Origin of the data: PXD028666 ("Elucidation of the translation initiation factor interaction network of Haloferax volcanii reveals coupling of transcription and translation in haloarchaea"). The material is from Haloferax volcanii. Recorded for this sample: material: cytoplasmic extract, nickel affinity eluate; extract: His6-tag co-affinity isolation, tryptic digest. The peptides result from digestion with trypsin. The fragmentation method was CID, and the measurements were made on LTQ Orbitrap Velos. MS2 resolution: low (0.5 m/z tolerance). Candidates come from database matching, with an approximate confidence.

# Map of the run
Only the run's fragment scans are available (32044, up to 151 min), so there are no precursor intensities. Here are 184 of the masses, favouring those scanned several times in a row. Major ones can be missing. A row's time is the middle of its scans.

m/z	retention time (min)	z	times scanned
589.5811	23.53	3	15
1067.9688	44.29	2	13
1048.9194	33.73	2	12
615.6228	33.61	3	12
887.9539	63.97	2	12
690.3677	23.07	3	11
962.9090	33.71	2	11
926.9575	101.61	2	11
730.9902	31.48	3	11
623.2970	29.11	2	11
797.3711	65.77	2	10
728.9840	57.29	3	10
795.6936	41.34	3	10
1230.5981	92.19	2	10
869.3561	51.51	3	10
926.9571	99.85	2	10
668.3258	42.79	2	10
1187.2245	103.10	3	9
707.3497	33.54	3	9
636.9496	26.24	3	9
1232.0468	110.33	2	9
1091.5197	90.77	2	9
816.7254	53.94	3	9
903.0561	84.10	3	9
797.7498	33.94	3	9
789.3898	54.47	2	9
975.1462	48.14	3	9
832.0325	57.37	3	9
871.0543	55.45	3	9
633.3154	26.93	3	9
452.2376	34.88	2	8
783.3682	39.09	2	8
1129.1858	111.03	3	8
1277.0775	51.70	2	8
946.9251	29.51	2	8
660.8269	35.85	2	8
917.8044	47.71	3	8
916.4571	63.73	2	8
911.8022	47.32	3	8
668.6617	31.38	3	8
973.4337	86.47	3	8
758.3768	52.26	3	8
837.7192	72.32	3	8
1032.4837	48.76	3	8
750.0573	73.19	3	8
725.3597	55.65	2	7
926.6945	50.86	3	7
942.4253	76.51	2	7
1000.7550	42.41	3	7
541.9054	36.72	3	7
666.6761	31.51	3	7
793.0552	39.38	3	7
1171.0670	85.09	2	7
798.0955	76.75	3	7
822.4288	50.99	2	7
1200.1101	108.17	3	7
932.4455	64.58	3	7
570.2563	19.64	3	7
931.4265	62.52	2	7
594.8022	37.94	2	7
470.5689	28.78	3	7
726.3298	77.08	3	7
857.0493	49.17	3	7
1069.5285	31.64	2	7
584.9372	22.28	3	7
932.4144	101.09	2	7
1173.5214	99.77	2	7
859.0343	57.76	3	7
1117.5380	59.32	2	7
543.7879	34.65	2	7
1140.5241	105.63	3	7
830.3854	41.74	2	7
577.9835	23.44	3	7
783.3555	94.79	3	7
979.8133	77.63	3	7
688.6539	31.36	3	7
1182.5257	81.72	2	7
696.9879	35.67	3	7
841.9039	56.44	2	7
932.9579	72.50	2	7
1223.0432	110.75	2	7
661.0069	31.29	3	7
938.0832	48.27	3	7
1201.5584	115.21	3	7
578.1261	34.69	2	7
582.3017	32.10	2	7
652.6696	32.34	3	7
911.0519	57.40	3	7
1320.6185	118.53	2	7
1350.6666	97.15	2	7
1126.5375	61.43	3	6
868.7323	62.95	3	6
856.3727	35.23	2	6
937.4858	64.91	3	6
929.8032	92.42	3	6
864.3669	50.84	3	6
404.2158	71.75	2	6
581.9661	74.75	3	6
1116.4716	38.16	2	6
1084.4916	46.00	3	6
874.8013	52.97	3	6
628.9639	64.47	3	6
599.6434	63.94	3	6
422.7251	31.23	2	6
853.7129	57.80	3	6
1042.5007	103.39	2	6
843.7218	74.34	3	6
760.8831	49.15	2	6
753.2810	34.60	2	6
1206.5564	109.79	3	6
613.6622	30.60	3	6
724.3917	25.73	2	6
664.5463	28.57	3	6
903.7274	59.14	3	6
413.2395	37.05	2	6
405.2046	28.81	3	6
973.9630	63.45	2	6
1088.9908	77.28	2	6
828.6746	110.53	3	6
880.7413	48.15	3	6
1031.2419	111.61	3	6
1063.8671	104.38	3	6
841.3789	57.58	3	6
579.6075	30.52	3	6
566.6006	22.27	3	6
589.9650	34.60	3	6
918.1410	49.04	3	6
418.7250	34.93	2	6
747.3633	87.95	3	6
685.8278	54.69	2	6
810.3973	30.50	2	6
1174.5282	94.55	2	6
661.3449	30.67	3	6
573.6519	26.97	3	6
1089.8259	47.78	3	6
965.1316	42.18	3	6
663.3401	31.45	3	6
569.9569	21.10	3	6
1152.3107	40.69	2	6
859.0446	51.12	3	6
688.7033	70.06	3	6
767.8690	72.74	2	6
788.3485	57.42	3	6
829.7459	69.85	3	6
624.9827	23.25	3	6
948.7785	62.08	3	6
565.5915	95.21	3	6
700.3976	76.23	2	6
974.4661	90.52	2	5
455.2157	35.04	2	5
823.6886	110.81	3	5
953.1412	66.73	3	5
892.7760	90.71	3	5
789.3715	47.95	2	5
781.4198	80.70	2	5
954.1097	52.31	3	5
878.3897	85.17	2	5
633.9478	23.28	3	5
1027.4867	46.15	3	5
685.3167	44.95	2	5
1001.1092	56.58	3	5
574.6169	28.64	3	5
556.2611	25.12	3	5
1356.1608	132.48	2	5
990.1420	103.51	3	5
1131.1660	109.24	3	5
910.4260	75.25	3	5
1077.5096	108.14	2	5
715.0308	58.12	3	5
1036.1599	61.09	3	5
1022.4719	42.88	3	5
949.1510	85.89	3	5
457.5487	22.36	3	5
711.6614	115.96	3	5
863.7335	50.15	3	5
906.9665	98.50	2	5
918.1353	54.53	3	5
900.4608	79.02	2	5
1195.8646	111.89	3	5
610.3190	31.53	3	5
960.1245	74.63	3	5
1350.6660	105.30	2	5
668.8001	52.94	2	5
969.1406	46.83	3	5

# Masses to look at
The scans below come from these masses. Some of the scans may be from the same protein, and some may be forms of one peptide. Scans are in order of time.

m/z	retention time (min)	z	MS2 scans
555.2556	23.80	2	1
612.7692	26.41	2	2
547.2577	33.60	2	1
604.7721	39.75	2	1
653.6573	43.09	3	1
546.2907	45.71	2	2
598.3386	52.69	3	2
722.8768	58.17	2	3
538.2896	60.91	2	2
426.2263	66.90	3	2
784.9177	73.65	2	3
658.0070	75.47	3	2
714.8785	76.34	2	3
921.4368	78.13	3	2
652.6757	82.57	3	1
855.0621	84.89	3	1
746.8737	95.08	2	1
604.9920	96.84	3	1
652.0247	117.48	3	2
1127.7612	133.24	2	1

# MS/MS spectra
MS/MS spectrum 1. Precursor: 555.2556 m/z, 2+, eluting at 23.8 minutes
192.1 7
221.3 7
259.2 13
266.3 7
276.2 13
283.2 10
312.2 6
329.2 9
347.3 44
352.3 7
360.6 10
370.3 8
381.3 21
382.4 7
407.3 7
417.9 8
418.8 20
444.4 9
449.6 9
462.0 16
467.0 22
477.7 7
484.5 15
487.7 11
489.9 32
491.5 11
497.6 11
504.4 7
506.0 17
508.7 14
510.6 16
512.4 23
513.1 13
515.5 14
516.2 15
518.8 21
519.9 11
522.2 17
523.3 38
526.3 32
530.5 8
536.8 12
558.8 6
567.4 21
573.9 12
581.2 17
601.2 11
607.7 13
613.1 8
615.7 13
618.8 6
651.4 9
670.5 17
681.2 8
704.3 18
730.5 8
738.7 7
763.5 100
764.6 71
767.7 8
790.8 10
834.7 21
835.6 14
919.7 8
Suggested sequence: M[+15.9949]QAPVGEPQH
Match probability: 0.99
Peak identities:
192.1 7 unassigned
221.3 7 unassigned
259.2 13 b2-NH3
266.3 7 y2-H2O
276.2 13 b2
283.2 10 unassigned
312.2 6 unassigned
329.2 9 b3-H2O
347.3 44 b3
352.3 7 unassigned
360.6 10 unassigned
370.3 8 unassigned
381.3 21 y3
382.4 7 unassigned
407.3 7 unassigned
417.9 8 y8^2
418.8 20 unassigned
444.4 9 b4
449.6 9 unassigned
462.0 16 unassigned
467.0 22 unassigned
477.7 7 unassigned
484.5 15 unassigned
487.7 11 unassigned
489.9 32 unassigned
491.5 11 unassigned
497.6 11 unassigned
504.4 7 unassigned
506.0 17 unassigned
508.7 14 unassigned
510.6 16 y4
512.4 23 unassigned
513.1 13 unassigned
515.5 14 unassigned
516.2 15 unassigned
518.8 21 unassigned
519.9 11 unassigned
522.2 17 unassigned
523.3 38 unassigned
526.3 32 b5-NH3
530.5 8 unassigned
536.8 12 unassigned
558.8 6 unassigned
567.4 21 y5
573.9 12 unassigned
581.2 17 unassigned
601.2 11 unassigned
607.7 13 unassigned
613.1 8 unassigned
615.7 13 unassigned
618.8 6 unassigned
651.4 9 unassigned
670.5 17 unassigned
681.2 8 unassigned
704.3 18 unassigned
730.5 8 unassigned
738.7 7 unassigned
763.5 100 y7
764.6 71 unassigned
767.7 8 unassigned
790.8 10 unassigned
834.7 21 y8
835.6 14 y8 isotope
919.7 8 unassigned

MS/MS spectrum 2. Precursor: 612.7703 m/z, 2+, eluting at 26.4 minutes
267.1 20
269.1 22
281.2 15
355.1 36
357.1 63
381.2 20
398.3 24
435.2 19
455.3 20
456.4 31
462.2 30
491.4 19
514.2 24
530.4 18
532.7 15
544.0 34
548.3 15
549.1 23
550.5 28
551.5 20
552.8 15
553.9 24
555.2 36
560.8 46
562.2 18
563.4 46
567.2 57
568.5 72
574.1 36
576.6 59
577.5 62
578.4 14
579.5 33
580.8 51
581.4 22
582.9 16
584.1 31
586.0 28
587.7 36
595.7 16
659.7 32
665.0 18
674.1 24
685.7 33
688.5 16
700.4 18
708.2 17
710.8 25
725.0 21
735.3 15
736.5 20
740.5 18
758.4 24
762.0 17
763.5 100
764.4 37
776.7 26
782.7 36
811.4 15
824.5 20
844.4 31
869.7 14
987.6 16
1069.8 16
Suggested sequence: DM[+15.9949]QAPVGEPQH
Match probability: 0.35
Peak identities:
267.1 20 y2-NH3
269.1 22 unassigned
281.2 15 unassigned
355.1 36 unassigned
357.1 63 unassigned
381.2 20 y3
398.3 24 unassigned
435.2 19 unassigned
455.3 20 unassigned
456.4 31 unassigned
462.2 30 b4
491.4 19 unassigned
514.2 24 unassigned
530.4 18 unassigned
532.7 15 unassigned
544.0 34 unassigned
548.3 15 unassigned
549.1 23 unassigned
550.5 28 unassigned
551.5 20 unassigned
552.8 15 unassigned
553.9 24 unassigned
555.2 36 y10^2
560.8 46 unassigned
562.2 18 unassigned
563.4 46 unassigned
567.2 57 y5
568.5 72 unassigned
574.1 36 unassigned
576.6 59 unassigned
577.5 62 unassigned
578.4 14 unassigned
579.5 33 unassigned
580.8 51 unassigned
581.4 22 unassigned
582.9 16 unassigned
584.1 31 unassigned
586.0 28 unassigned
587.7 36 unassigned
595.7 16 unassigned
659.7 32 unassigned
665.0 18 unassigned
674.1 24 unassigned
685.7 33 unassigned
688.5 16 unassigned
700.4 18 unassigned
708.2 17 unassigned
710.8 25 unassigned
725.0 21 unassigned
735.3 15 unassigned
736.5 20 unassigned
740.5 18 unassigned
758.4 24 unassigned
762.0 17 unassigned
763.5 100 y7
764.4 37 y7 isotope
776.7 26 unassigned
782.7 36 unassigned
811.4 15 unassigned
824.5 20 unassigned
844.4 31 b8
869.7 14 unassigned
987.6 16 unassigned
1069.8 16 unassigned

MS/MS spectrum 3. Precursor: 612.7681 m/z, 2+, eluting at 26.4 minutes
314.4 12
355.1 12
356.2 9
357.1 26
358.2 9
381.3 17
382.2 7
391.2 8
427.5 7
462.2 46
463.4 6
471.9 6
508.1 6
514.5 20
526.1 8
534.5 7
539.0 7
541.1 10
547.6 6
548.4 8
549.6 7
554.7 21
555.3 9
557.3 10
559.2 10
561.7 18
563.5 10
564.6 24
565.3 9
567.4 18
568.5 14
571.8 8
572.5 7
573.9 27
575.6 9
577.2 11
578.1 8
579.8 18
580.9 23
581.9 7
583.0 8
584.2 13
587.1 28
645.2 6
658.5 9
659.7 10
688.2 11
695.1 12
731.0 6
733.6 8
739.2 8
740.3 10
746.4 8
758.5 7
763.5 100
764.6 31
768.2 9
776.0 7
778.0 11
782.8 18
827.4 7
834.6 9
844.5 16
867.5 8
Relative to scan 1, the neutral mass is about 115.03 Da heavier. Shared peaks include scan 1's y3, y5, y7 and y8. Moved by the same mass: scan 1's b2 to 391.2 (b3 here), b3 to 462.2 (b4 here).
Suggested sequence: DM[+15.9949]QAPVGEPQH
Match probability: 0.99
Peak identities:
314.4 12 unassigned
355.1 12 unassigned
356.2 9 unassigned
357.1 26 unassigned
358.2 9 unassigned
381.3 17 y3
382.2 7 unassigned
391.2 8 b3
427.5 7 unassigned
462.2 46 b4
463.4 6 b4 isotope
471.9 6 unassigned
508.1 6 unassigned
514.5 20 unassigned
526.1 8 unassigned
534.5 7 unassigned
539.0 7 unassigned
541.1 10 unassigned
547.6 6 unassigned
548.4 8 unassigned
549.6 7 unassigned
554.7 21 unassigned
555.3 9 y10^2
557.3 10 unassigned
559.2 10 unassigned
561.7 18 unassigned
563.5 10 unassigned
564.6 24 unassigned
565.3 9 unassigned
567.4 18 y5
568.5 14 unassigned
571.8 8 unassigned
572.5 7 unassigned
573.9 27 unassigned
575.6 9 unassigned
577.2 11 unassigned
578.1 8 unassigned
579.8 18 unassigned
580.9 23 unassigned
581.9 7 unassigned
583.0 8 unassigned
584.2 13 unassigned
587.1 28 unassigned
645.2 6 unassigned
658.5 9 b6
659.7 10 unassigned
688.2 11 unassigned
695.1 12 unassigned
731.0 6 unassigned
733.6 8 unassigned
739.2 8 unassigned
740.3 10 unassigned
746.4 8 y7-NH3
758.5 7 unassigned
763.5 100 y7
764.6 31 y7 isotope
768.2 9 unassigned
776.0 7 unassigned
778.0 11 unassigned
782.8 18 unassigned
827.4 7 b8-NH3
834.6 9 y8
844.5 16 b8
867.5 8 unassigned

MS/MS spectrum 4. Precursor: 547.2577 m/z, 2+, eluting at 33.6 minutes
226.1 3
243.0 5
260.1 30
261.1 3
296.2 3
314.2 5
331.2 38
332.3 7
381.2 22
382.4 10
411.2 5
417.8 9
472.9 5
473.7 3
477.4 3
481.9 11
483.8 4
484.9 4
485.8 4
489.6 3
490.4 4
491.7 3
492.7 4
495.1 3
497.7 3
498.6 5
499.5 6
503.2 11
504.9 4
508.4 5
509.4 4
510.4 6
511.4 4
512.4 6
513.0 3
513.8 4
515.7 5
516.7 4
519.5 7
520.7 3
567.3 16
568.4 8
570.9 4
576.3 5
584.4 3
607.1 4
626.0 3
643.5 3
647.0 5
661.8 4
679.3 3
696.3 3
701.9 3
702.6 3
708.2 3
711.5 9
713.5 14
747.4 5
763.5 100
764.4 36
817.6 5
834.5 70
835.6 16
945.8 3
Against scan 1, the neutral mass is about 16.00 Da lighter. The peaks in common include that scan's y3, y5, y7, y8 and y8^2. Shifted by that mass: scan 1's b2 to 260.1, b3 to 331.2.
Suggested sequence: MQAPVGEPQH
Match probability: 0.99
Peak identities:
226.1 3 unassigned
243.0 5 unassigned
260.1 30 b2
261.1 3 unassigned
296.2 3 unassigned
314.2 5 b3-NH3
331.2 38 b3
332.3 7 unassigned
381.2 22 y3
382.4 10 unassigned
411.2 5 b4-NH3
417.8 9 y8^2
472.9 5 unassigned
473.7 3 unassigned
477.4 3 unassigned
481.9 11 y9^2
483.8 4 unassigned
484.9 4 unassigned
485.8 4 unassigned
489.6 3 unassigned
490.4 4 unassigned
491.7 3 unassigned
492.7 4 unassigned
495.1 3 unassigned
497.7 3 unassigned
498.6 5 unassigned
499.5 6 unassigned
503.2 11 unassigned
504.9 4 unassigned
508.4 5 unassigned
509.4 4 unassigned
510.4 6 unassigned
511.4 4 unassigned
512.4 6 unassigned
513.0 3 unassigned
513.8 4 unassigned
515.7 5 unassigned
516.7 4 unassigned
519.5 7 unassigned
520.7 3 unassigned
567.3 16 y5
568.4 8 y5 isotope
570.9 4 unassigned
576.3 5 unassigned
584.4 3 b6
607.1 4 unassigned
626.0 3 unassigned
643.5 3 unassigned
647.0 5 unassigned
661.8 4 unassigned
679.3 3 unassigned
696.3 3 b7-NH3
701.9 3 unassigned
702.6 3 unassigned
708.2 3 unassigned
711.5 9 unassigned
713.5 14 b7
747.4 5 unassigned
763.5 100 y7
764.4 36 y7 isotope
817.6 5 unassigned
834.5 70 y8
835.6 16 y8 isotope
945.8 3 unassigned

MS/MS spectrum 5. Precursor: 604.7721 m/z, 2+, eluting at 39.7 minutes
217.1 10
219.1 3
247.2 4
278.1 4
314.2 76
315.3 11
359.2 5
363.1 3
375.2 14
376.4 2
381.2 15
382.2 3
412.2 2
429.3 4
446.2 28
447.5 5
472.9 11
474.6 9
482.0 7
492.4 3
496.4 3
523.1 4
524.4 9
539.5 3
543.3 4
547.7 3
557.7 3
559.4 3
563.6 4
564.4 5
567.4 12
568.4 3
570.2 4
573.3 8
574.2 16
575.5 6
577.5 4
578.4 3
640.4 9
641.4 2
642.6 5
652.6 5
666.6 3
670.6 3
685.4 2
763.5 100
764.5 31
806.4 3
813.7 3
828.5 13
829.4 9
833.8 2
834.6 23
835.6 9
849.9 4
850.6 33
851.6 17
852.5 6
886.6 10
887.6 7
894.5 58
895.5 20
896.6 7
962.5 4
Against scan 3, the neutral mass is about 15.99 Da lighter. Shared peaks include scan 3's y3, y5, y7 and y8. Moved by the same mass: that scan's b3 to 375.2, b4 to 446.2, b8 to 828.5.
Suggested sequence: DMQAPVGEPQH
Match probability: 0.99
Peak identities:
217.1 10 unassigned
219.1 3 a2
247.2 4 b2
278.1 4 unassigned
314.2 76 unassigned
315.3 11 unassigned
359.2 5 unassigned
363.1 3 unassigned
375.2 14 b3
376.4 2 unassigned
381.2 15 y3
382.2 3 y3 isotope
412.2 2 unassigned
429.3 4 b4-NH3
446.2 28 b4
447.5 5 unassigned
472.9 11 y9-H2O^2
474.6 9 unassigned
482.0 7 unassigned
492.4 3 y4-H2O
496.4 3 unassigned
523.1 4 unassigned
524.4 9 unassigned
539.5 3 unassigned
543.3 4 b5
547.7 3 unassigned
557.7 3 unassigned
559.4 3 unassigned
563.6 4 unassigned
564.4 5 unassigned
567.4 12 y5
568.4 3 y5 isotope
570.2 4 unassigned
573.3 8 unassigned
574.2 16 unassigned
575.5 6 unassigned
577.5 4 unassigned
578.4 3 unassigned
640.4 9 unassigned
641.4 2 unassigned
642.6 5 unassigned
652.6 5 unassigned
666.6 3 unassigned
670.6 3 unassigned
685.4 2 unassigned
763.5 100 y7
764.5 31 y7 isotope
806.4 3 unassigned
813.7 3 unassigned
828.5 13 b8
829.4 9 unassigned
833.8 2 unassigned
834.6 23 y8
835.6 9 y8 isotope
849.9 4 unassigned
850.6 33 unassigned
851.6 17 unassigned
852.5 6 unassigned
886.6 10 unassigned
887.6 7 unassigned
894.5 58 unassigned
895.5 20 unassigned
896.6 7 unassigned
962.5 4 y9

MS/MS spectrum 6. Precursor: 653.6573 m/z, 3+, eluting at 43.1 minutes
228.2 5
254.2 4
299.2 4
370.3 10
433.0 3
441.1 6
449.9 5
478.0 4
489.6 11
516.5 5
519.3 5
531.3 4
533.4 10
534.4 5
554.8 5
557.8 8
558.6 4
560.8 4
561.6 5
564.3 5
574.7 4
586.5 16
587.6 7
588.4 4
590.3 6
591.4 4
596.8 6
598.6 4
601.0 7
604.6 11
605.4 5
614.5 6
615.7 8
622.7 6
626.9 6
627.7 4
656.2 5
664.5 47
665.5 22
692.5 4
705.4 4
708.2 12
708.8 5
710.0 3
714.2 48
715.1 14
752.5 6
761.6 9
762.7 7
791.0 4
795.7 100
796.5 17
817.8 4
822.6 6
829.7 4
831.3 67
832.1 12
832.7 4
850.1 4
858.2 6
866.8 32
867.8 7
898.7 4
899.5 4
Suggested sequence: GGLAAYVGVGTDHPGGHHTR
Match probability: 0.99
Peak identities:
228.2 5 b3
254.2 4 unassigned
299.2 4 b4
370.3 10 b5
433.0 3 unassigned
441.1 6 unassigned
449.9 5 unassigned
478.0 4 unassigned
489.6 11 unassigned
516.5 5 unassigned
519.3 5 unassigned
531.3 4 unassigned
533.4 10 b6
534.4 5 unassigned
554.8 5 unassigned
557.8 8 unassigned
558.6 4 unassigned
560.8 4 unassigned
561.6 5 unassigned
564.3 5 unassigned
574.7 4 unassigned
586.5 16 y11^2
587.6 7 unassigned
588.4 4 unassigned
590.3 6 unassigned
591.4 4 unassigned
596.8 6 unassigned
598.6 4 unassigned
601.0 7 unassigned
604.6 11 a7
605.4 5 unassigned
614.5 6 b7-H2O
615.7 8 unassigned
622.7 6 unassigned
626.9 6 unassigned
627.7 4 unassigned
656.2 5 unassigned
664.5 47 y6 or y13^2
665.5 22 unassigned
692.5 4 unassigned
705.4 4 unassigned
708.2 12 unassigned
708.8 5 unassigned
710.0 3 unassigned
714.2 48 y14^2
715.1 14 unassigned
752.5 6 unassigned
761.6 9 y7
762.7 7 unassigned
791.0 4 unassigned
795.7 100 y15^2
796.5 17 unassigned
817.8 4 unassigned
822.6 6 unassigned
829.7 4 unassigned
831.3 67 y16^2
832.1 12 unassigned
832.7 4 unassigned
850.1 4 unassigned
858.2 6 unassigned
866.8 32 y17^2
867.8 7 unassigned
898.7 4 unassigned
899.5 4 unassigned

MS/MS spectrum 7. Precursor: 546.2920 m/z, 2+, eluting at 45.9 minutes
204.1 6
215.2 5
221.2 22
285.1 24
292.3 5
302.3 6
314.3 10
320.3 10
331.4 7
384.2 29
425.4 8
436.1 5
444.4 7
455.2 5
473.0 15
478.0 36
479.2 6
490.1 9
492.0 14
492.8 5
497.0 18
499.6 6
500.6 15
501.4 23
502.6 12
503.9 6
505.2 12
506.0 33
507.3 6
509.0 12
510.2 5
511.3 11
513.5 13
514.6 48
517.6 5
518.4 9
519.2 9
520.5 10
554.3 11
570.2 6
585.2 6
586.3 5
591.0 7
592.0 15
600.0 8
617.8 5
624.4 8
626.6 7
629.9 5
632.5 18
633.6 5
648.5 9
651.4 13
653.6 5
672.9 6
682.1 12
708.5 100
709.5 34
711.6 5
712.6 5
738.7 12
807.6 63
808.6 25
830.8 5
Suggested sequence: M[+15.9949]HVGLLYSR
Match probability: 0.90
Peak identities:
204.1 6 unassigned
215.2 5 unassigned
221.2 22 unassigned
285.1 24 b2
292.3 5 unassigned
302.3 6 unassigned
314.3 10 unassigned
320.3 10 unassigned
331.4 7 unassigned
384.2 29 b3
425.4 8 y3
436.1 5 unassigned
444.4 7 unassigned
455.2 5 unassigned
473.0 15 y8^2
478.0 36 unassigned
479.2 6 unassigned
490.1 9 unassigned
492.0 14 unassigned
492.8 5 unassigned
497.0 18 unassigned
499.6 6 unassigned
500.6 15 unassigned
501.4 23 unassigned
502.6 12 unassigned
503.9 6 unassigned
505.2 12 unassigned
506.0 33 unassigned
507.3 6 unassigned
509.0 12 unassigned
510.2 5 unassigned
511.3 11 unassigned
513.5 13 unassigned
514.6 48 unassigned
517.6 5 unassigned
518.4 9 unassigned
519.2 9 unassigned
520.5 10 unassigned
554.3 11 b5
570.2 6 unassigned
585.2 6 unassigned
586.3 5 unassigned
591.0 7 unassigned
592.0 15 unassigned
600.0 8 unassigned
617.8 5 unassigned
624.4 8 unassigned
626.6 7 unassigned
629.9 5 unassigned
632.5 18 unassigned
633.6 5 unassigned
648.5 9 unassigned
651.4 13 y5
653.6 5 unassigned
672.9 6 unassigned
682.1 12 unassigned
708.5 100 y6
709.5 34 y6 isotope
711.6 5 unassigned
712.6 5 unassigned
738.7 12 unassigned
807.6 63 y7
808.6 25 y7 isotope
830.8 5 unassigned

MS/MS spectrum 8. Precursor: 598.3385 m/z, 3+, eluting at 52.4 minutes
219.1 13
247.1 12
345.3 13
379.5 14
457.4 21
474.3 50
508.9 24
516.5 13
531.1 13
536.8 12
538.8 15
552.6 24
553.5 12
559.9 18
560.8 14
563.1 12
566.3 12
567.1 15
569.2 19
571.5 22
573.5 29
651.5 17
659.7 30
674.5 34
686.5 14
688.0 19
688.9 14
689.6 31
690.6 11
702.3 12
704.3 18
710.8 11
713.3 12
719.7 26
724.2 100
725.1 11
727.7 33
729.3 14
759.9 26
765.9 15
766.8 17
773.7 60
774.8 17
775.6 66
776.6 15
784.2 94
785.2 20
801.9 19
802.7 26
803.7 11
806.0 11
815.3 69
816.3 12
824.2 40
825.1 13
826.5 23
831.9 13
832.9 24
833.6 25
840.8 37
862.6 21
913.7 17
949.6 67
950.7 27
Suggested sequence: LLLNELRDRGHEVTK
Match probability: 0.99
Peak identities:
219.1 13 unassigned
247.1 12 unassigned
345.3 13 unassigned
379.5 14 unassigned
457.4 21 unassigned
474.3 50 unassigned
508.9 24 unassigned
516.5 13 unassigned
531.1 13 unassigned
536.8 12 unassigned
538.8 15 unassigned
552.6 24 unassigned
553.5 12 unassigned
559.9 18 unassigned
560.8 14 unassigned
563.1 12 unassigned
566.3 12 b5-NH3
567.1 15 unassigned
569.2 19 unassigned
571.5 22 unassigned
573.5 29 unassigned
651.5 17 unassigned
659.7 30 b11^2
674.5 34 unassigned
686.5 14 unassigned
688.0 19 unassigned
688.9 14 unassigned
689.6 31 unassigned
690.6 11 unassigned
702.3 12 unassigned
704.3 18 unassigned
710.8 11 unassigned
713.3 12 unassigned
719.7 26 unassigned
724.2 100 b12^2
725.1 11 unassigned
727.7 33 y12^2
729.3 14 unassigned
759.9 26 unassigned
765.9 15 unassigned
766.8 17 unassigned
773.7 60 b13^2
774.8 17 unassigned
775.6 66 unassigned
776.6 15 unassigned
784.2 94 y13^2
785.2 20 unassigned
801.9 19 unassigned
802.7 26 unassigned
803.7 11 unassigned
806.0 11 unassigned
815.3 69 unassigned
816.3 12 unassigned
824.2 40 b14^2
825.1 13 unassigned
826.5 23 y7
831.9 13 unassigned
832.9 24 unassigned
833.6 25 unassigned
840.8 37 y14^2
862.6 21 unassigned
913.7 17 unassigned
949.6 67 unassigned
950.7 27 unassigned

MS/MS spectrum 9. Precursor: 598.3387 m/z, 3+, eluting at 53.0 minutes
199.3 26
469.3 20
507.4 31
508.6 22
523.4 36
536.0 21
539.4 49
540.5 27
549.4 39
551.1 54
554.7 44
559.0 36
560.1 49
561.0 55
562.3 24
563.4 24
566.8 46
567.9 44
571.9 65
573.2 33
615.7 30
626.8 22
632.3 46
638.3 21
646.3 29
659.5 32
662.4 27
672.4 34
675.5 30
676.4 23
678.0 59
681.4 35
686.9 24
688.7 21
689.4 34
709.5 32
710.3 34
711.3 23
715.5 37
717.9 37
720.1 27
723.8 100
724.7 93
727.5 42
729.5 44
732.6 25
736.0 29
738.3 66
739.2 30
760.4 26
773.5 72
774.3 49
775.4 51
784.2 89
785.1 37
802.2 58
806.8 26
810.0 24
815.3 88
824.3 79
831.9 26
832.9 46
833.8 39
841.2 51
The same precursor as scan 8. The peaks in common include scan 8's b11^2, b12^2, b13^2, b14^2, y12^2 and y13^2.
Suggested sequence: LLLNELRDRGHEVTK
Match probability: 0.99
Peak identities:
199.3 26 a2
469.3 20 unassigned
507.4 31 unassigned
508.6 22 unassigned
523.4 36 unassigned
536.0 21 unassigned
539.4 49 unassigned
540.5 27 unassigned
549.4 39 y9^2
551.1 54 unassigned
554.7 44 unassigned
559.0 36 unassigned
560.1 49 unassigned
561.0 55 unassigned
562.3 24 b9^2
563.4 24 unassigned
566.8 46 unassigned
567.9 44 unassigned
571.9 65 unassigned
573.2 33 unassigned
615.7 30 unassigned
626.8 22 unassigned
632.3 46 unassigned
638.3 21 unassigned
646.3 29 unassigned
659.5 32 b11^2
662.4 27 unassigned
672.4 34 unassigned
675.5 30 unassigned
676.4 23 unassigned
678.0 59 unassigned
681.4 35 unassigned
686.9 24 unassigned
688.7 21 unassigned
689.4 34 unassigned
709.5 32 unassigned
710.3 34 unassigned
711.3 23 unassigned
715.5 37 unassigned
717.9 37 unassigned
720.1 27 unassigned
723.8 100 b12^2
724.7 93 unassigned
727.5 42 y12^2
729.5 44 unassigned
732.6 25 unassigned
736.0 29 unassigned
738.3 66 unassigned
739.2 30 unassigned
760.4 26 unassigned
773.5 72 b13^2
774.3 49 unassigned
775.4 51 unassigned
784.2 89 y13^2
785.1 37 unassigned
802.2 58 unassigned
806.8 26 unassigned
810.0 24 unassigned
815.3 88 unassigned
824.3 79 b14^2
831.9 26 unassigned
832.9 46 unassigned
833.8 39 unassigned
841.2 51 unassigned

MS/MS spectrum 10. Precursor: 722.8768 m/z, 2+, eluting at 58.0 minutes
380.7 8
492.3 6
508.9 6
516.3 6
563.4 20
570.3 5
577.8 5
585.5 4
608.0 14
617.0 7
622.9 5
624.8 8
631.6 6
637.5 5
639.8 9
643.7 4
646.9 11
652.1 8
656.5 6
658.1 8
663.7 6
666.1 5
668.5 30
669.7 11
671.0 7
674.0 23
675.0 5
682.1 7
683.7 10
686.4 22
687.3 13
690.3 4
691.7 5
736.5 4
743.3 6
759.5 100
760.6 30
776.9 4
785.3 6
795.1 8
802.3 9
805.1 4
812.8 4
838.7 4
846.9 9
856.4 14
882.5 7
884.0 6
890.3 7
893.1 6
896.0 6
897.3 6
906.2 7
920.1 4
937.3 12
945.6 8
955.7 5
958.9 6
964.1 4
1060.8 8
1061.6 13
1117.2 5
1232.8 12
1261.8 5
Suggested sequence: VLATDGEPVAAM[+15.9949]VR
Match probability: 0.90
Peak identities:
380.7 8 unassigned
492.3 6 y4
508.9 6 unassigned
516.3 6 unassigned
563.4 20 y5
570.3 5 unassigned
577.8 5 unassigned
585.5 4 unassigned
608.0 14 y12-H2O^2
617.0 7 y12^2
622.9 5 unassigned
624.8 8 unassigned
631.6 6 unassigned
637.5 5 unassigned
639.8 9 unassigned
643.7 4 unassigned
646.9 11 unassigned
652.1 8 unassigned
656.5 6 unassigned
658.1 8 unassigned
663.7 6 unassigned
666.1 5 unassigned
668.5 30 b7-H2O
669.7 11 unassigned
671.0 7 unassigned
674.0 23 unassigned
675.0 5 unassigned
682.1 7 unassigned
683.7 10 unassigned
686.4 22 b7
687.3 13 b7 isotope
690.3 4 unassigned
691.7 5 unassigned
736.5 4 unassigned
743.3 6 unassigned
759.5 100 y7
760.6 30 y7 isotope
776.9 4 unassigned
785.3 6 unassigned
795.1 8 unassigned
802.3 9 unassigned
805.1 4 unassigned
812.8 4 unassigned
838.7 4 unassigned
846.9 9 unassigned
856.4 14 unassigned
882.5 7 b9
884.0 6 unassigned
890.3 7 unassigned
893.1 6 unassigned
896.0 6 unassigned
897.3 6 unassigned
906.2 7 unassigned
920.1 4 unassigned
937.3 12 unassigned
945.6 8 y9
955.7 5 unassigned
958.9 6 unassigned
964.1 4 unassigned
1060.8 8 unassigned
1061.6 13 unassigned
1117.2 5 unassigned
1232.8 12 y12
1261.8 5 unassigned

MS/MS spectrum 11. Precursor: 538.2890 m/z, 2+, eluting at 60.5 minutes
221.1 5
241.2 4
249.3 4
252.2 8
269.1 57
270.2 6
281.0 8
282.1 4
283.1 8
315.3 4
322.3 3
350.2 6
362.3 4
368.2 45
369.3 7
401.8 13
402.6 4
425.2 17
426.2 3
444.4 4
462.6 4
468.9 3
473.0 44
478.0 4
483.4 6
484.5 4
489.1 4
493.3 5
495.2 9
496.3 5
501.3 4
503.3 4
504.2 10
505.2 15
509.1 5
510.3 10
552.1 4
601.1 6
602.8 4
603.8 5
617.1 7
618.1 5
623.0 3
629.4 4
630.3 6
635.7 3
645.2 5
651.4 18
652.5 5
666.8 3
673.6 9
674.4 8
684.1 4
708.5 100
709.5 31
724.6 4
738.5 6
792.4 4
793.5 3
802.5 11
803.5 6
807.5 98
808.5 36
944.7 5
Against scan 7, the neutral mass is about 16.01 Da lighter. Recurring here: scan 7's y6, y7 and y8^2. Shifted by that mass: scan 7's b2 to 269.1, b3 to 368.2.
Suggested sequence: MHVGLLYSR
Match probability: 0.99
Peak identities:
221.1 5 unassigned
241.2 4 a2
249.3 4 unassigned
252.2 8 unassigned
269.1 57 b2
270.2 6 unassigned
281.0 8 unassigned
282.1 4 unassigned
283.1 8 unassigned
315.3 4 unassigned
322.3 3 unassigned
350.2 6 b3-H2O
362.3 4 unassigned
368.2 45 b3
369.3 7 b3 isotope
401.8 13 unassigned
402.6 4 unassigned
425.2 17 y3 or b4
426.2 3 unassigned
444.4 4 unassigned
462.6 4 unassigned
468.9 3 unassigned
473.0 44 y8^2
478.0 4 unassigned
483.4 6 unassigned
484.5 4 unassigned
489.1 4 unassigned
493.3 5 unassigned
495.2 9 unassigned
496.3 5 unassigned
501.3 4 unassigned
503.3 4 unassigned
504.2 10 unassigned
505.2 15 unassigned
509.1 5 unassigned
510.3 10 a5
552.1 4 unassigned
601.1 6 unassigned
602.8 4 unassigned
603.8 5 unassigned
617.1 7 unassigned
618.1 5 unassigned
623.0 3 unassigned
629.4 4 unassigned
630.3 6 unassigned
635.7 3 unassigned
645.2 5 unassigned
651.4 18 y5 or b6
652.5 5 unassigned
666.8 3 unassigned
673.6 9 unassigned
674.4 8 unassigned
684.1 4 unassigned
708.5 100 y6
709.5 31 y6 isotope
724.6 4 unassigned
738.5 6 unassigned
792.4 4 unassigned
793.5 3 unassigned
802.5 11 unassigned
803.5 6 unassigned
807.5 98 y7
808.5 36 y7 isotope
944.7 5 y8

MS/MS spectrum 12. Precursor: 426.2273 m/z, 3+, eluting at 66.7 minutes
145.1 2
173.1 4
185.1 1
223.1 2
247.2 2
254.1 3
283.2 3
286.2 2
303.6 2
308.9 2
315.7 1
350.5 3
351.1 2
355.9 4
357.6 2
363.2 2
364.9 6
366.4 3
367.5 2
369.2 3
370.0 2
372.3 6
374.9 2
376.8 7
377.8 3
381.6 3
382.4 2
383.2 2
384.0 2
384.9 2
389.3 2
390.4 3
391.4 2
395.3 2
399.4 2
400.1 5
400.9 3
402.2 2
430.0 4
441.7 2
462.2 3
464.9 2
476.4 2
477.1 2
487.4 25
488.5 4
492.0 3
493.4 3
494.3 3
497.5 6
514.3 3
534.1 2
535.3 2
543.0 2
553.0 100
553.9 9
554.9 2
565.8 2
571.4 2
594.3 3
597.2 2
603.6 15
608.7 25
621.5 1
Suggested sequence: ATMDDLVSLRR
Match probability: 0.99
Peak identities:
145.1 2 unassigned
173.1 4 b2
185.1 1 unassigned
223.1 2 unassigned
247.2 2 unassigned
254.1 3 unassigned
283.2 3 unassigned
286.2 2 unassigned
303.6 2 unassigned
308.9 2 unassigned
315.7 1 unassigned
350.5 3 unassigned
351.1 2 unassigned
355.9 4 unassigned
357.6 2 unassigned
363.2 2 unassigned
364.9 6 unassigned
366.4 3 unassigned
367.5 2 unassigned
369.2 3 unassigned
370.0 2 unassigned
372.3 6 unassigned
374.9 2 unassigned
376.8 7 unassigned
377.8 3 unassigned
381.6 3 unassigned
382.4 2 unassigned
383.2 2 unassigned
384.0 2 unassigned
384.9 2 unassigned
389.3 2 unassigned
390.4 3 unassigned
391.4 2 unassigned
395.3 2 unassigned
399.4 2 unassigned
400.1 5 unassigned
400.9 3 unassigned
402.2 2 unassigned
430.0 4 unassigned
441.7 2 unassigned
462.2 3 unassigned
464.9 2 unassigned
476.4 2 unassigned
477.1 2 unassigned
487.4 25 y8^2
488.5 4 unassigned
492.0 3 unassigned
493.4 3 unassigned
494.3 3 unassigned
497.5 6 unassigned
514.3 3 unassigned
534.1 2 b5
535.3 2 unassigned
543.0 2 unassigned
553.0 100 y9^2
553.9 9 unassigned
554.9 2 unassigned
565.8 2 unassigned
571.4 2 unassigned
594.3 3 unassigned
597.2 2 unassigned
603.6 15 y10^2
608.7 25 unassigned
621.5 1 unassigned

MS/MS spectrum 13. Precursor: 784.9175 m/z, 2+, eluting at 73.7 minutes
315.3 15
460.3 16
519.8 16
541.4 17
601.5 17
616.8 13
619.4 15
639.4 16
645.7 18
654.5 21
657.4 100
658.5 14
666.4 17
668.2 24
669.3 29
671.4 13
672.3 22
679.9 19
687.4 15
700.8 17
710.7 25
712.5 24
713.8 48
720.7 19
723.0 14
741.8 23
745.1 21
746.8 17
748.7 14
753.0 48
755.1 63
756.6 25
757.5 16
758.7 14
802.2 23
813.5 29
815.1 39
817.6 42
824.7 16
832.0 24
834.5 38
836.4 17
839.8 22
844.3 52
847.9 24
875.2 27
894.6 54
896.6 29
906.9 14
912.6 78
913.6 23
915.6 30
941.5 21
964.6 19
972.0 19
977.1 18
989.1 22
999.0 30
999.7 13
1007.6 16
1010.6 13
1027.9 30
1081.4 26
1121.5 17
Suggested sequence: NSLALADAGVPTPNTK
Match probability: 0.90
Peak identities:
315.3 15 b3
460.3 16 unassigned
519.8 16 unassigned
541.4 17 unassigned
601.5 17 unassigned
616.8 13 unassigned
619.4 15 unassigned
639.4 16 unassigned
645.7 18 unassigned
654.5 21 unassigned
657.4 100 y6
658.5 14 y6 isotope
666.4 17 unassigned
668.2 24 unassigned
669.3 29 unassigned
671.4 13 unassigned
672.3 22 unassigned
679.9 19 unassigned
687.4 15 unassigned
700.8 17 unassigned
710.7 25 unassigned
712.5 24 unassigned
713.8 48 unassigned
720.7 19 unassigned
723.0 14 unassigned
741.8 23 unassigned
745.1 21 unassigned
746.8 17 unassigned
748.7 14 unassigned
753.0 48 unassigned
755.1 63 unassigned
756.6 25 y7 or b8
757.5 16 unassigned
758.7 14 unassigned
802.2 23 unassigned
813.5 29 y8 or b9
815.1 39 unassigned
817.6 42 unassigned
824.7 16 unassigned
832.0 24 unassigned
834.5 38 unassigned
836.4 17 unassigned
839.8 22 unassigned
844.3 52 unassigned
847.9 24 unassigned
875.2 27 unassigned
894.6 54 b10-H2O
896.6 29 unassigned
906.9 14 unassigned
912.6 78 b10
913.6 23 b10 isotope
915.6 30 unassigned
941.5 21 unassigned
964.6 19 unassigned
972.0 19 unassigned
977.1 18 unassigned
989.1 22 unassigned
999.0 30 unassigned
999.7 13 y10
1007.6 16 unassigned
1010.6 13 unassigned
1027.9 30 unassigned
1081.4 26 unassigned
1121.5 17 unassigned

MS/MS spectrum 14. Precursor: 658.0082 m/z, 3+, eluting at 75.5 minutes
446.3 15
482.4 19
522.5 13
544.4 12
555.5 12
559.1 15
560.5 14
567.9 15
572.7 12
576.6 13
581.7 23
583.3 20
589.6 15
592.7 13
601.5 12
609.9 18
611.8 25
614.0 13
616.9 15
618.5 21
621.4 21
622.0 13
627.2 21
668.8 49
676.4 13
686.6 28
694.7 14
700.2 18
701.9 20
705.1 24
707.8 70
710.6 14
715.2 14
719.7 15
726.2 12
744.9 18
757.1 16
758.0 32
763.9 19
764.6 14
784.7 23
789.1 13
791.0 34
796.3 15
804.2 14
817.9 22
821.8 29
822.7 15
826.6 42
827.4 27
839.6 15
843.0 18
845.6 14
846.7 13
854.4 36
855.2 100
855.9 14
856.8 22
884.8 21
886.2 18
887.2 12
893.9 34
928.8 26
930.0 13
Suggested sequence: LM[+15.9949]AKIDSESAAEAILEHK
Match probability: 0.90
Peak identities:
446.3 15 unassigned
482.4 19 unassigned
522.5 13 unassigned
544.4 12 unassigned
555.5 12 unassigned
559.1 15 unassigned
560.5 14 unassigned
567.9 15 unassigned
572.7 12 unassigned
576.6 13 unassigned
581.7 23 unassigned
583.3 20 unassigned
589.6 15 unassigned
592.7 13 unassigned
601.5 12 unassigned
609.9 18 unassigned
611.8 25 unassigned
614.0 13 unassigned
616.9 15 unassigned
618.5 21 unassigned
621.4 21 unassigned
622.0 13 unassigned
627.2 21 unassigned
668.8 49 unassigned
676.4 13 unassigned
686.6 28 unassigned
694.7 14 unassigned
700.2 18 unassigned
701.9 20 unassigned
705.1 24 unassigned
707.8 70 unassigned
710.6 14 unassigned
715.2 14 unassigned
719.7 15 unassigned
726.2 12 unassigned
744.9 18 unassigned
757.1 16 y14^2
758.0 32 unassigned
763.9 19 unassigned
764.6 14 unassigned
784.7 23 unassigned
789.1 13 unassigned
791.0 34 unassigned
796.3 15 unassigned
804.2 14 unassigned
817.9 22 unassigned
821.8 29 unassigned
822.7 15 unassigned
826.6 42 unassigned
827.4 27 unassigned
839.6 15 y7
843.0 18 unassigned
845.6 14 unassigned
846.7 13 unassigned
854.4 36 unassigned
855.2 100 unassigned
855.9 14 unassigned
856.8 22 unassigned
884.8 21 unassigned
886.2 18 unassigned
887.2 12 unassigned
893.9 34 unassigned
928.8 26 unassigned
930.0 13 unassigned

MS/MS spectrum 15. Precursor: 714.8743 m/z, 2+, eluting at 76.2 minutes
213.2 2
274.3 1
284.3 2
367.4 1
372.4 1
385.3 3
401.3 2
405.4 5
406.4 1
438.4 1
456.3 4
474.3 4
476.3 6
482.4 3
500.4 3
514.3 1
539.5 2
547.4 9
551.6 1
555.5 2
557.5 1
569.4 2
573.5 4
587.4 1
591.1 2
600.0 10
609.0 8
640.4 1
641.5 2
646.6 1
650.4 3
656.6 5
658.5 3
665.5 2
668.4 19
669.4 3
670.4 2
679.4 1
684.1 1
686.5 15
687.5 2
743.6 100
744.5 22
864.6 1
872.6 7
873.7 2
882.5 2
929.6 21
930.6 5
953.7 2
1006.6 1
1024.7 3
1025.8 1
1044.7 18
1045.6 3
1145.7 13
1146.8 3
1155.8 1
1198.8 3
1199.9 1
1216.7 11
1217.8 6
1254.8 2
Compared with scan 10, this peptide measures about 16.01 Da lighter. Shared peaks include scan 10's b7. Moved by the same mass: that scan's y4 to 476.3, y5 to 547.4, y7 to 743.6, y9 to 929.6, y12 to 1216.7.
Suggested sequence: VLATDGEPVAAMVR
Match probability: 0.90
Peak identities:
213.2 2 unassigned
274.3 1 y2
284.3 2 b3
367.4 1 unassigned
372.4 1 unassigned
385.3 3 b4
401.3 2 unassigned
405.4 5 y3
406.4 1 y3 isotope
438.4 1 unassigned
456.3 4 unassigned
474.3 4 unassigned
476.3 6 y4
482.4 3 b5-H2O
500.4 3 b5
514.3 1 unassigned
539.5 2 unassigned
547.4 9 y5
551.6 1 unassigned
555.5 2 unassigned
557.5 1 unassigned
569.4 2 unassigned
573.5 4 y11^2
587.4 1 unassigned
591.1 2 unassigned
600.0 10 y12-H2O^2
609.0 8 y12^2
640.4 1 unassigned
641.5 2 unassigned
646.6 1 unassigned
650.4 3 unassigned
656.6 5 y13-H2O^2
658.5 3 a7
665.5 2 unassigned
668.4 19 b7-H2O
669.4 3 unassigned
670.4 2 unassigned
679.4 1 unassigned
684.1 1 unassigned
686.5 15 b7
687.5 2 b7 isotope
743.6 100 y7
744.5 22 y7 isotope
864.6 1 unassigned
872.6 7 y8
873.7 2 y8 isotope
882.5 2 unassigned
929.6 21 y9
930.6 5 y9 isotope
953.7 2 b10
1006.6 1 unassigned
1024.7 3 b11
1025.8 1 b11 isotope
1044.7 18 y10
1045.6 3 y10 isotope
1145.7 13 y11
1146.8 3 y11 isotope
1155.8 1 unassigned
1198.8 3 y12-H2O
1199.9 1 y12-H2O isotope
1216.7 11 y12
1217.8 6 y12 isotope
1254.8 2 b13

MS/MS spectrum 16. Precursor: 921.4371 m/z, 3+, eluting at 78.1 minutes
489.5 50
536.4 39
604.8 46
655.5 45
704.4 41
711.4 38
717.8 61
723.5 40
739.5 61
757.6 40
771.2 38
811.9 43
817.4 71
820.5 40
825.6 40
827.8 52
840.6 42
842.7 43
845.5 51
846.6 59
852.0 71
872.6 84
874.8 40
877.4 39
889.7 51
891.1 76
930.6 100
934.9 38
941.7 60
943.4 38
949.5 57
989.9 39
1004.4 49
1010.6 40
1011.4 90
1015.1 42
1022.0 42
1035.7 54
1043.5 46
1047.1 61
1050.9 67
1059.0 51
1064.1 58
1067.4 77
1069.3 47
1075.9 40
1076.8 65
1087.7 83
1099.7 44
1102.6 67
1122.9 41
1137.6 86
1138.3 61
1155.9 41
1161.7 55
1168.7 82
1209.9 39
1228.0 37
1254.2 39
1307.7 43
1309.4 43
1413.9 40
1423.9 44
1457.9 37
Suggested sequence: SSDHWLTNAAKGASVDEFELDDRAK
Match probability: 0.50
Peak identities:
489.5 50 y4
536.4 39 unassigned
604.8 46 y5
655.5 45 unassigned
704.4 41 unassigned
711.4 38 unassigned
717.8 61 y6
723.5 40 unassigned
739.5 61 unassigned
757.6 40 unassigned
771.2 38 unassigned
811.9 43 unassigned
817.4 71 unassigned
820.5 40 unassigned
825.6 40 unassigned
827.8 52 b7
840.6 42 y15^2
842.7 43 unassigned
845.5 51 unassigned
846.6 59 y7
852.0 71 unassigned
872.6 84 unassigned
874.8 40 unassigned
877.4 39 unassigned
889.7 51 unassigned
891.1 76 unassigned
930.6 100 unassigned
934.9 38 unassigned
941.7 60 b8
943.4 38 unassigned
949.5 57 unassigned
989.9 39 unassigned
1004.4 49 unassigned
1010.6 40 unassigned
1011.4 90 unassigned
1015.1 42 unassigned
1022.0 42 unassigned
1035.7 54 unassigned
1043.5 46 unassigned
1047.1 61 unassigned
1050.9 67 unassigned
1059.0 51 unassigned
1064.1 58 unassigned
1067.4 77 unassigned
1069.3 47 unassigned
1075.9 40 y20^2
1076.8 65 unassigned
1087.7 83 unassigned
1099.7 44 unassigned
1102.6 67 unassigned
1122.9 41 y9
1137.6 86 unassigned
1138.3 61 unassigned
1155.9 41 unassigned
1161.7 55 unassigned
1168.7 82 unassigned
1209.9 39 unassigned
1228.0 37 unassigned
1254.2 39 unassigned
1307.7 43 unassigned
1309.4 43 unassigned
1413.9 40 unassigned
1423.9 44 y12
1457.9 37 unassigned

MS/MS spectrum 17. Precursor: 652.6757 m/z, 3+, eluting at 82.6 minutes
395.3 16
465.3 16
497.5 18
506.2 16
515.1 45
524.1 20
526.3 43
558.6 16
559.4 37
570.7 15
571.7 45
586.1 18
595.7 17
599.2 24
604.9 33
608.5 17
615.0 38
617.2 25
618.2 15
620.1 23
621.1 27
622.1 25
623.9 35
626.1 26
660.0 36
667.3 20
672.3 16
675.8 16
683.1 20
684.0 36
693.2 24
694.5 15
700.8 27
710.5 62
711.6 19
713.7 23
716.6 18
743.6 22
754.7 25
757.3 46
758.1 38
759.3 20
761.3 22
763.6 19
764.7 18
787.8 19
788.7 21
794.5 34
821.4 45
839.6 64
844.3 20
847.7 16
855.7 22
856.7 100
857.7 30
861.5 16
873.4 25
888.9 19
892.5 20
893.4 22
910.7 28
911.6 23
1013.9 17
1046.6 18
Suggested sequence: LMAKIDSESAAEAILEHK
Match probability: 0.99
Peak identities:
395.3 16 y3-H2O
465.3 16 unassigned
497.5 18 unassigned
506.2 16 unassigned
515.1 45 unassigned
524.1 20 b10^2
526.3 43 y4
558.6 16 unassigned
559.4 37 b11^2
570.7 15 unassigned
571.7 45 y16^3
586.1 18 unassigned
595.7 17 unassigned
599.2 24 unassigned
604.9 33 unassigned
608.5 17 unassigned
615.0 38 unassigned
617.2 25 unassigned
618.2 15 unassigned
620.1 23 unassigned
621.1 27 unassigned
622.1 25 unassigned
623.9 35 b12^2
626.1 26 unassigned
660.0 36 unassigned
667.3 20 unassigned
672.3 16 unassigned
675.8 16 unassigned
683.1 20 unassigned
684.0 36 unassigned
693.2 24 unassigned
694.5 15 unassigned
700.8 27 y13^2
710.5 62 y6
711.6 19 y6 isotope
713.7 23 unassigned
716.6 18 unassigned
743.6 22 unassigned
754.7 25 unassigned
757.3 46 y14^2
758.1 38 unassigned
759.3 20 unassigned
761.3 22 unassigned
763.6 19 unassigned
764.7 18 unassigned
787.8 19 unassigned
788.7 21 unassigned
794.5 34 unassigned
821.4 45 y15^2
839.6 64 y7
844.3 20 unassigned
847.7 16 unassigned
855.7 22 unassigned
856.7 100 y16^2
857.7 30 unassigned
861.5 16 unassigned
873.4 25 unassigned
888.9 19 unassigned
892.5 20 unassigned
893.4 22 unassigned
910.7 28 y8
911.6 23 unassigned
1013.9 17 unassigned
1046.6 18 b10

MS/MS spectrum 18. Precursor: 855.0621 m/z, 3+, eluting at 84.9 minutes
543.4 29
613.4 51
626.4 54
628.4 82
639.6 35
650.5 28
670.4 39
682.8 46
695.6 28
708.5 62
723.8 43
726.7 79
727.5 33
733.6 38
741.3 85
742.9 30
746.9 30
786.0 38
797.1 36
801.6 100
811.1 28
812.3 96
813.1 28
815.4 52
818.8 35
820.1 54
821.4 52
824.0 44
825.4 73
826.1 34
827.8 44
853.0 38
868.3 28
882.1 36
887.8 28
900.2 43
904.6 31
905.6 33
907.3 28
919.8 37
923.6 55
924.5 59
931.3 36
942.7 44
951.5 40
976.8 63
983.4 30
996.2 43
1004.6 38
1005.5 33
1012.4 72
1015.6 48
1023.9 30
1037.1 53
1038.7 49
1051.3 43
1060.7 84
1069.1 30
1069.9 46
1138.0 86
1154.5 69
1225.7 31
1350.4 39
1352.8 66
Suggested sequence: SSDHWLTNAAKGASVDEFELDDR
Match probability: 0.99
Peak identities:
543.4 29 unassigned
613.4 51 b5
626.4 54 unassigned
628.4 82 unassigned
639.6 35 unassigned
650.5 28 unassigned
670.4 39 b13^2
682.8 46 unassigned
695.6 28 unassigned
708.5 62 unassigned
723.8 43 unassigned
726.7 79 unassigned
727.5 33 unassigned
733.6 38 unassigned
741.3 85 y13^2
742.9 30 unassigned
746.9 30 unassigned
786.0 38 unassigned
797.1 36 unassigned
801.6 100 unassigned
811.1 28 unassigned
812.3 96 y15^2
813.1 28 unassigned
815.4 52 unassigned
818.8 35 unassigned
820.1 54 unassigned
821.4 52 unassigned
824.0 44 unassigned
825.4 73 unassigned
826.1 34 unassigned
827.8 44 unassigned
853.0 38 unassigned
868.3 28 unassigned
882.1 36 unassigned
887.8 28 unassigned
900.2 43 unassigned
904.6 31 unassigned
905.6 33 unassigned
907.3 28 unassigned
919.8 37 y17^2
923.6 55 y7
924.5 59 unassigned
931.3 36 unassigned
942.7 44 unassigned
951.5 40 unassigned
976.8 63 unassigned
983.4 30 unassigned
996.2 43 unassigned
1004.6 38 unassigned
1005.5 33 unassigned
1012.4 72 unassigned
1015.6 48 unassigned
1023.9 30 b19^2
1037.1 53 unassigned
1038.7 49 y8
1051.3 43 unassigned
1060.7 84 unassigned
1069.1 30 y19^2
1069.9 46 unassigned
1138.0 86 y20^2 or b21^2
1154.5 69 unassigned
1225.7 31 unassigned
1350.4 39 unassigned
1352.8 66 y12

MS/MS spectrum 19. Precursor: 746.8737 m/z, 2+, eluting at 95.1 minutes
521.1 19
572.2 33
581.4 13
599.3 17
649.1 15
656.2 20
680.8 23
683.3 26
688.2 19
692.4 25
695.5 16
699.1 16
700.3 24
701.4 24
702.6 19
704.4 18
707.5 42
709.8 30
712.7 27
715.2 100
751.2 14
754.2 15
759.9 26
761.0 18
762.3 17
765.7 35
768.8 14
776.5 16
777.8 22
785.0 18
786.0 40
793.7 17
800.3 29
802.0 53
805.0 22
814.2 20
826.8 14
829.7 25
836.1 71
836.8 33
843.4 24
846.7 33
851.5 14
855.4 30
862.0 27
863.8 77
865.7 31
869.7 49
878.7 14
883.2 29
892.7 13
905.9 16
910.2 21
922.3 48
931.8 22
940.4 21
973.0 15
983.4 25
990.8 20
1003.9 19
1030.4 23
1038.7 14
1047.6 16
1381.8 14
Suggested sequence: unassigned

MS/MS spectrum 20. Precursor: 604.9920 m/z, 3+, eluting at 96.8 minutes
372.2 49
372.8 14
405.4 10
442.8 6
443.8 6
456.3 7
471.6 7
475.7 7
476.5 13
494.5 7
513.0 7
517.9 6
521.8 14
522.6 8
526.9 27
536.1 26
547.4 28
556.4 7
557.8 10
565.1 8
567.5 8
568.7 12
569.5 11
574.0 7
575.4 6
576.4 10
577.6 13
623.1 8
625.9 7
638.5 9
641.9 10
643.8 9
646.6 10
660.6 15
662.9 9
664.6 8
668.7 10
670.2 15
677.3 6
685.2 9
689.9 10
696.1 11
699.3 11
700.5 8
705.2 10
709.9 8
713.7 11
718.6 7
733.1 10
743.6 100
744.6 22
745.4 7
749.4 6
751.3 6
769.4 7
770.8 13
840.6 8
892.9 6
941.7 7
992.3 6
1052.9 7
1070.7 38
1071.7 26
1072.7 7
Relative to scan 15, the neutral mass is about 384.22 Da heavier. The peaks in common include that scan's y3, y4, y5 and y7. Moved by the same mass: scan 15's b3 to 668.7 (b6 here), b7 to 1070.7 (b10 here).
Suggested sequence: DIRVLATDGEPVAAMVR
Match probability: 0.99
Peak identities:
372.2 49 y7^2
372.8 14 unassigned
405.4 10 y3
442.8 6 unassigned
443.8 6 unassigned
456.3 7 unassigned
471.6 7 b9^2
475.7 7 unassigned
476.5 13 y4
494.5 7 unassigned
513.0 7 unassigned
517.9 6 unassigned
521.8 14 unassigned
522.6 8 unassigned
526.9 27 b10-H2O^2
536.1 26 b10^2
547.4 28 y5
556.4 7 unassigned
557.8 10 unassigned
565.1 8 unassigned
567.5 8 unassigned
568.7 12 unassigned
569.5 11 unassigned
574.0 7 unassigned
575.4 6 unassigned
576.4 10 unassigned
577.6 13 unassigned
623.1 8 unassigned
625.9 7 unassigned
638.5 9 unassigned
641.9 10 unassigned
643.8 9 unassigned
646.6 10 y6
660.6 15 b13-H2O^2
662.9 9 unassigned
664.6 8 unassigned
668.7 10 b6
670.2 15 unassigned
677.3 6 unassigned
685.2 9 unassigned
689.9 10 unassigned
696.1 11 b14-H2O^2
699.3 11 unassigned
700.5 8 unassigned
705.2 10 b14^2
709.9 8 unassigned
713.7 11 unassigned
718.6 7 unassigned
733.1 10 unassigned
743.6 100 y7
744.6 22 y7 isotope
745.4 7 unassigned
749.4 6 unassigned
751.3 6 unassigned
769.4 7 unassigned
770.8 13 b15^2
840.6 8 unassigned
892.9 6 unassigned
941.7 7 b9
992.3 6 unassigned
1052.9 7 unassigned
1070.7 38 b10
1071.7 26 b10 isotope
1072.7 7 unassigned

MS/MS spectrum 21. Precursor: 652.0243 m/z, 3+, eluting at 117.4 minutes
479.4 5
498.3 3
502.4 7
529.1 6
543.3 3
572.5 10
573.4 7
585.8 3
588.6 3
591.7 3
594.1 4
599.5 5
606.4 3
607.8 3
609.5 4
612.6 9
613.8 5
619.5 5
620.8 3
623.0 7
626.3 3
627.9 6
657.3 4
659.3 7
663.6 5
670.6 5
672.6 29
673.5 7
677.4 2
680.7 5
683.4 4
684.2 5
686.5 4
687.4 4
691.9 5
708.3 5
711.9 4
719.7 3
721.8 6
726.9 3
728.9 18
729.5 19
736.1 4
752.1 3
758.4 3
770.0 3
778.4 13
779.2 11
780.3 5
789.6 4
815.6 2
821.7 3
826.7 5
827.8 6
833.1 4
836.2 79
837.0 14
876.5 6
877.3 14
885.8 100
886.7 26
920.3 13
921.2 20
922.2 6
Suggested sequence: IAVDVLAESVDRIATERP
Match probability: 0.99
Peak identities:
479.4 5 unassigned
498.3 3 b5
502.4 7 unassigned
529.1 6 unassigned
543.3 3 unassigned
572.5 10 y10^2
573.4 7 unassigned
585.8 3 unassigned
588.6 3 unassigned
591.7 3 unassigned
594.1 4 unassigned
599.5 5 unassigned
606.4 3 unassigned
607.8 3 unassigned
609.5 4 unassigned
612.6 9 unassigned
613.8 5 unassigned
619.5 5 unassigned
620.8 3 unassigned
623.0 7 unassigned
626.3 3 unassigned
627.9 6 unassigned
657.3 4 unassigned
659.3 7 unassigned
663.6 5 unassigned
670.6 5 unassigned
672.6 29 y12^2
673.5 7 unassigned
677.4 2 unassigned
680.7 5 unassigned
683.4 4 unassigned
684.2 5 unassigned
686.5 4 unassigned
687.4 4 unassigned
691.9 5 unassigned
708.3 5 unassigned
711.9 4 unassigned
719.7 3 unassigned
721.8 6 unassigned
726.9 3 unassigned
728.9 18 y13^2
729.5 19 unassigned
736.1 4 unassigned
752.1 3 unassigned
758.4 3 unassigned
770.0 3 unassigned
778.4 13 y14^2
779.2 11 unassigned
780.3 5 unassigned
789.6 4 unassigned
815.6 2 unassigned
821.7 3 unassigned
826.7 5 unassigned
827.8 6 unassigned
833.1 4 unassigned
836.2 79 y15^2
837.0 14 unassigned
876.5 6 unassigned
877.3 14 unassigned
885.8 100 y16^2
886.7 26 unassigned
920.3 13 b17^2
921.2 20 y17^2
922.2 6 unassigned

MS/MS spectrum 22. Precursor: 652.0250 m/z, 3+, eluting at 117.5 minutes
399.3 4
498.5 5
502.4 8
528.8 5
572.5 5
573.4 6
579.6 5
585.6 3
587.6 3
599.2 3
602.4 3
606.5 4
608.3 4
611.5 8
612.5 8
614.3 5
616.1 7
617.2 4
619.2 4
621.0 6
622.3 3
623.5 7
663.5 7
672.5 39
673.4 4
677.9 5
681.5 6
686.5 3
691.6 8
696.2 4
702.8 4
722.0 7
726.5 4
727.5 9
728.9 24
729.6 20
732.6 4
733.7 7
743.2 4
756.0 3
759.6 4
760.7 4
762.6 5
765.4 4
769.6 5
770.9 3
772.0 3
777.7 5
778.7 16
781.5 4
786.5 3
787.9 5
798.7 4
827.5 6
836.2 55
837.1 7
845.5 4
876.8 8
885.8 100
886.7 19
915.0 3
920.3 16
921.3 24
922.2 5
The same precursor as scan 21 and at about the same time. The peaks in common include scan 21's b5, b17^2, y12^2, y13^2, y14^2, y15^2, y16^2 and y17^2.
Suggested sequence: IAVDVLAESVDRIATERP
Match probability: 0.99
Peak identities:
399.3 4 b4
498.5 5 b5
502.4 8 y4
528.8 5 unassigned
572.5 5 unassigned
573.4 6 y5
579.6 5 unassigned
585.6 3 unassigned
587.6 3 unassigned
599.2 3 unassigned
602.4 3 unassigned
606.5 4 unassigned
608.3 4 unassigned
611.5 8 b6
612.5 8 unassigned
614.3 5 unassigned
616.1 7 unassigned
617.2 4 unassigned
619.2 4 unassigned
621.0 6 unassigned
622.3 3 unassigned
623.5 7 unassigned
663.5 7 unassigned
672.5 39 y12^2
673.4 4 unassigned
677.9 5 unassigned
681.5 6 unassigned
686.5 3 y6
691.6 8 unassigned
696.2 4 unassigned
702.8 4 unassigned
722.0 7 unassigned
726.5 4 unassigned
727.5 9 unassigned
728.9 24 y13^2
729.6 20 unassigned
732.6 4 unassigned
733.7 7 unassigned
743.2 4 unassigned
756.0 3 unassigned
759.6 4 unassigned
760.7 4 unassigned
762.6 5 unassigned
765.4 4 unassigned
769.6 5 unassigned
770.9 3 unassigned
772.0 3 unassigned
777.7 5 unassigned
778.7 16 y14^2
781.5 4 unassigned
786.5 3 unassigned
787.9 5 unassigned
798.7 4 unassigned
827.5 6 unassigned
836.2 55 y15^2
837.1 7 unassigned
845.5 4 unassigned
876.8 8 y16-H2O^2
885.8 100 y16^2
886.7 19 unassigned
915.0 3 unassigned
920.3 16 b17^2
921.3 24 y17^2
922.2 5 unassigned

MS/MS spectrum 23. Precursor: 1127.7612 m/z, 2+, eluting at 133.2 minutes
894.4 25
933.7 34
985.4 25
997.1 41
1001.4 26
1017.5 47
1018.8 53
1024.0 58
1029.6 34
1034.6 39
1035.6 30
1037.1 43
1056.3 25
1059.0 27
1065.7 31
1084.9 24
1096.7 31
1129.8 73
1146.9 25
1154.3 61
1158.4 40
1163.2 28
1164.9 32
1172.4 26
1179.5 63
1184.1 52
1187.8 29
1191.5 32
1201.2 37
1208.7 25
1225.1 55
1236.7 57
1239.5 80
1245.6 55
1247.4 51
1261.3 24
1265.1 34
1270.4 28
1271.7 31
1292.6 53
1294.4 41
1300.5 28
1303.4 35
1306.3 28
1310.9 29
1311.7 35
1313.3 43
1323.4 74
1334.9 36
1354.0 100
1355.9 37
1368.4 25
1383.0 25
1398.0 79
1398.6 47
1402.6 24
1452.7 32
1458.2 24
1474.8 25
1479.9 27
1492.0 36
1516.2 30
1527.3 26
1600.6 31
Suggested sequence: not identified

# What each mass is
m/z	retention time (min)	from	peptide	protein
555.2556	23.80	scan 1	M[+15.9949]QAPVGEPQH	Rrf2 family transcriptional regulator (A0A8T5CXZ1)
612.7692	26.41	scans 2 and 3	DM[+15.9949]QAPVGEPQH	Rrf2 family transcriptional regulator (A0A8T5CXZ1)
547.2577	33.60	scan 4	MQAPVGEPQH	Rrf2 family transcriptional regulator (A0A8T5CXZ1)
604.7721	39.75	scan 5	DMQAPVGEPQH	Rrf2 family transcriptional regulator (A0A8T5CXZ1)
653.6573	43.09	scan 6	GGLAAYVGVGTDHPGGHHTR	Amidohydrolase (A0A8T5BVU9)
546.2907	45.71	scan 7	M[+15.9949]HVGLLYSR	RimK family protein (A0A384LCE4)
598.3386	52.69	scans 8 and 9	LLLNELRDRGHEVTK	RimK family protein (A0A384LCE4)
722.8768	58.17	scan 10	VLATDGEPVAAM[+15.9949]VR	RimK family protein (A0A384LCE4)
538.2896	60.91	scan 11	MHVGLLYSR	RimK family protein (A0A384LCE4)
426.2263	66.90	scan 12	ATMDDLVSLRR	Amidohydrolase (A0A8T5BVU9)
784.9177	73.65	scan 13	NSLALADAGVPTPNTK	RimK family protein (A0A384LCE4)
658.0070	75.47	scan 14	LM[+15.9949]AKIDSESAAEAILEHK	RimK family protein (A0A384LCE4)
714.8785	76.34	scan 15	VLATDGEPVAAMVR	RimK family protein (A0A384LCE4)
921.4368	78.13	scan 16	SSDHWLTNAAKGASVDEFELDDRAK (only a guess)	RimK family protein (A0A384LCE4), if the peptide is right
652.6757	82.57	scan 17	LMAKIDSESAAEAILEHK	RimK family protein (A0A384LCE4)
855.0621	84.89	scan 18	SSDHWLTNAAKGASVDEFELDDR	RimK family protein (A0A384LCE4)
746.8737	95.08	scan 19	unknown	-
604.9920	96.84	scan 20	DIRVLATDGEPVAAMVR	RimK family protein (A0A384LCE4)
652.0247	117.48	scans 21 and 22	IAVDVLAESVDRIATERP	Amidohydrolase (A0A8T5BVU9)
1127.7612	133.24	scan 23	unknown	-

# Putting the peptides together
- Scans 1, 3, 4 and 5: 2 peptides of Rrf2 family transcriptional regulator (JK351_09405, A0A8T5CXZ1). These scans cover residues 167-177 of its 177 residues. Scan 2 may belong here too.
- Scans 6, 12, 21 and 22: 3 peptides of Amidohydrolase (JK351_01440, A0A8T5BVU9). These scans cover residues 5-15, 380-399 and 410-427 of its 427 residues.
- Scans 7, 8, 9, 10, 11, 13, 14, 15, 17, 18 and 20: 7 peptides of RimK family protein (C498_18463, A0A384LCE4). These scans cover residues 1-9, 16-30, 93-108, 139-156 and 179-218 of its 291 residues. Scan 16 may belong here too.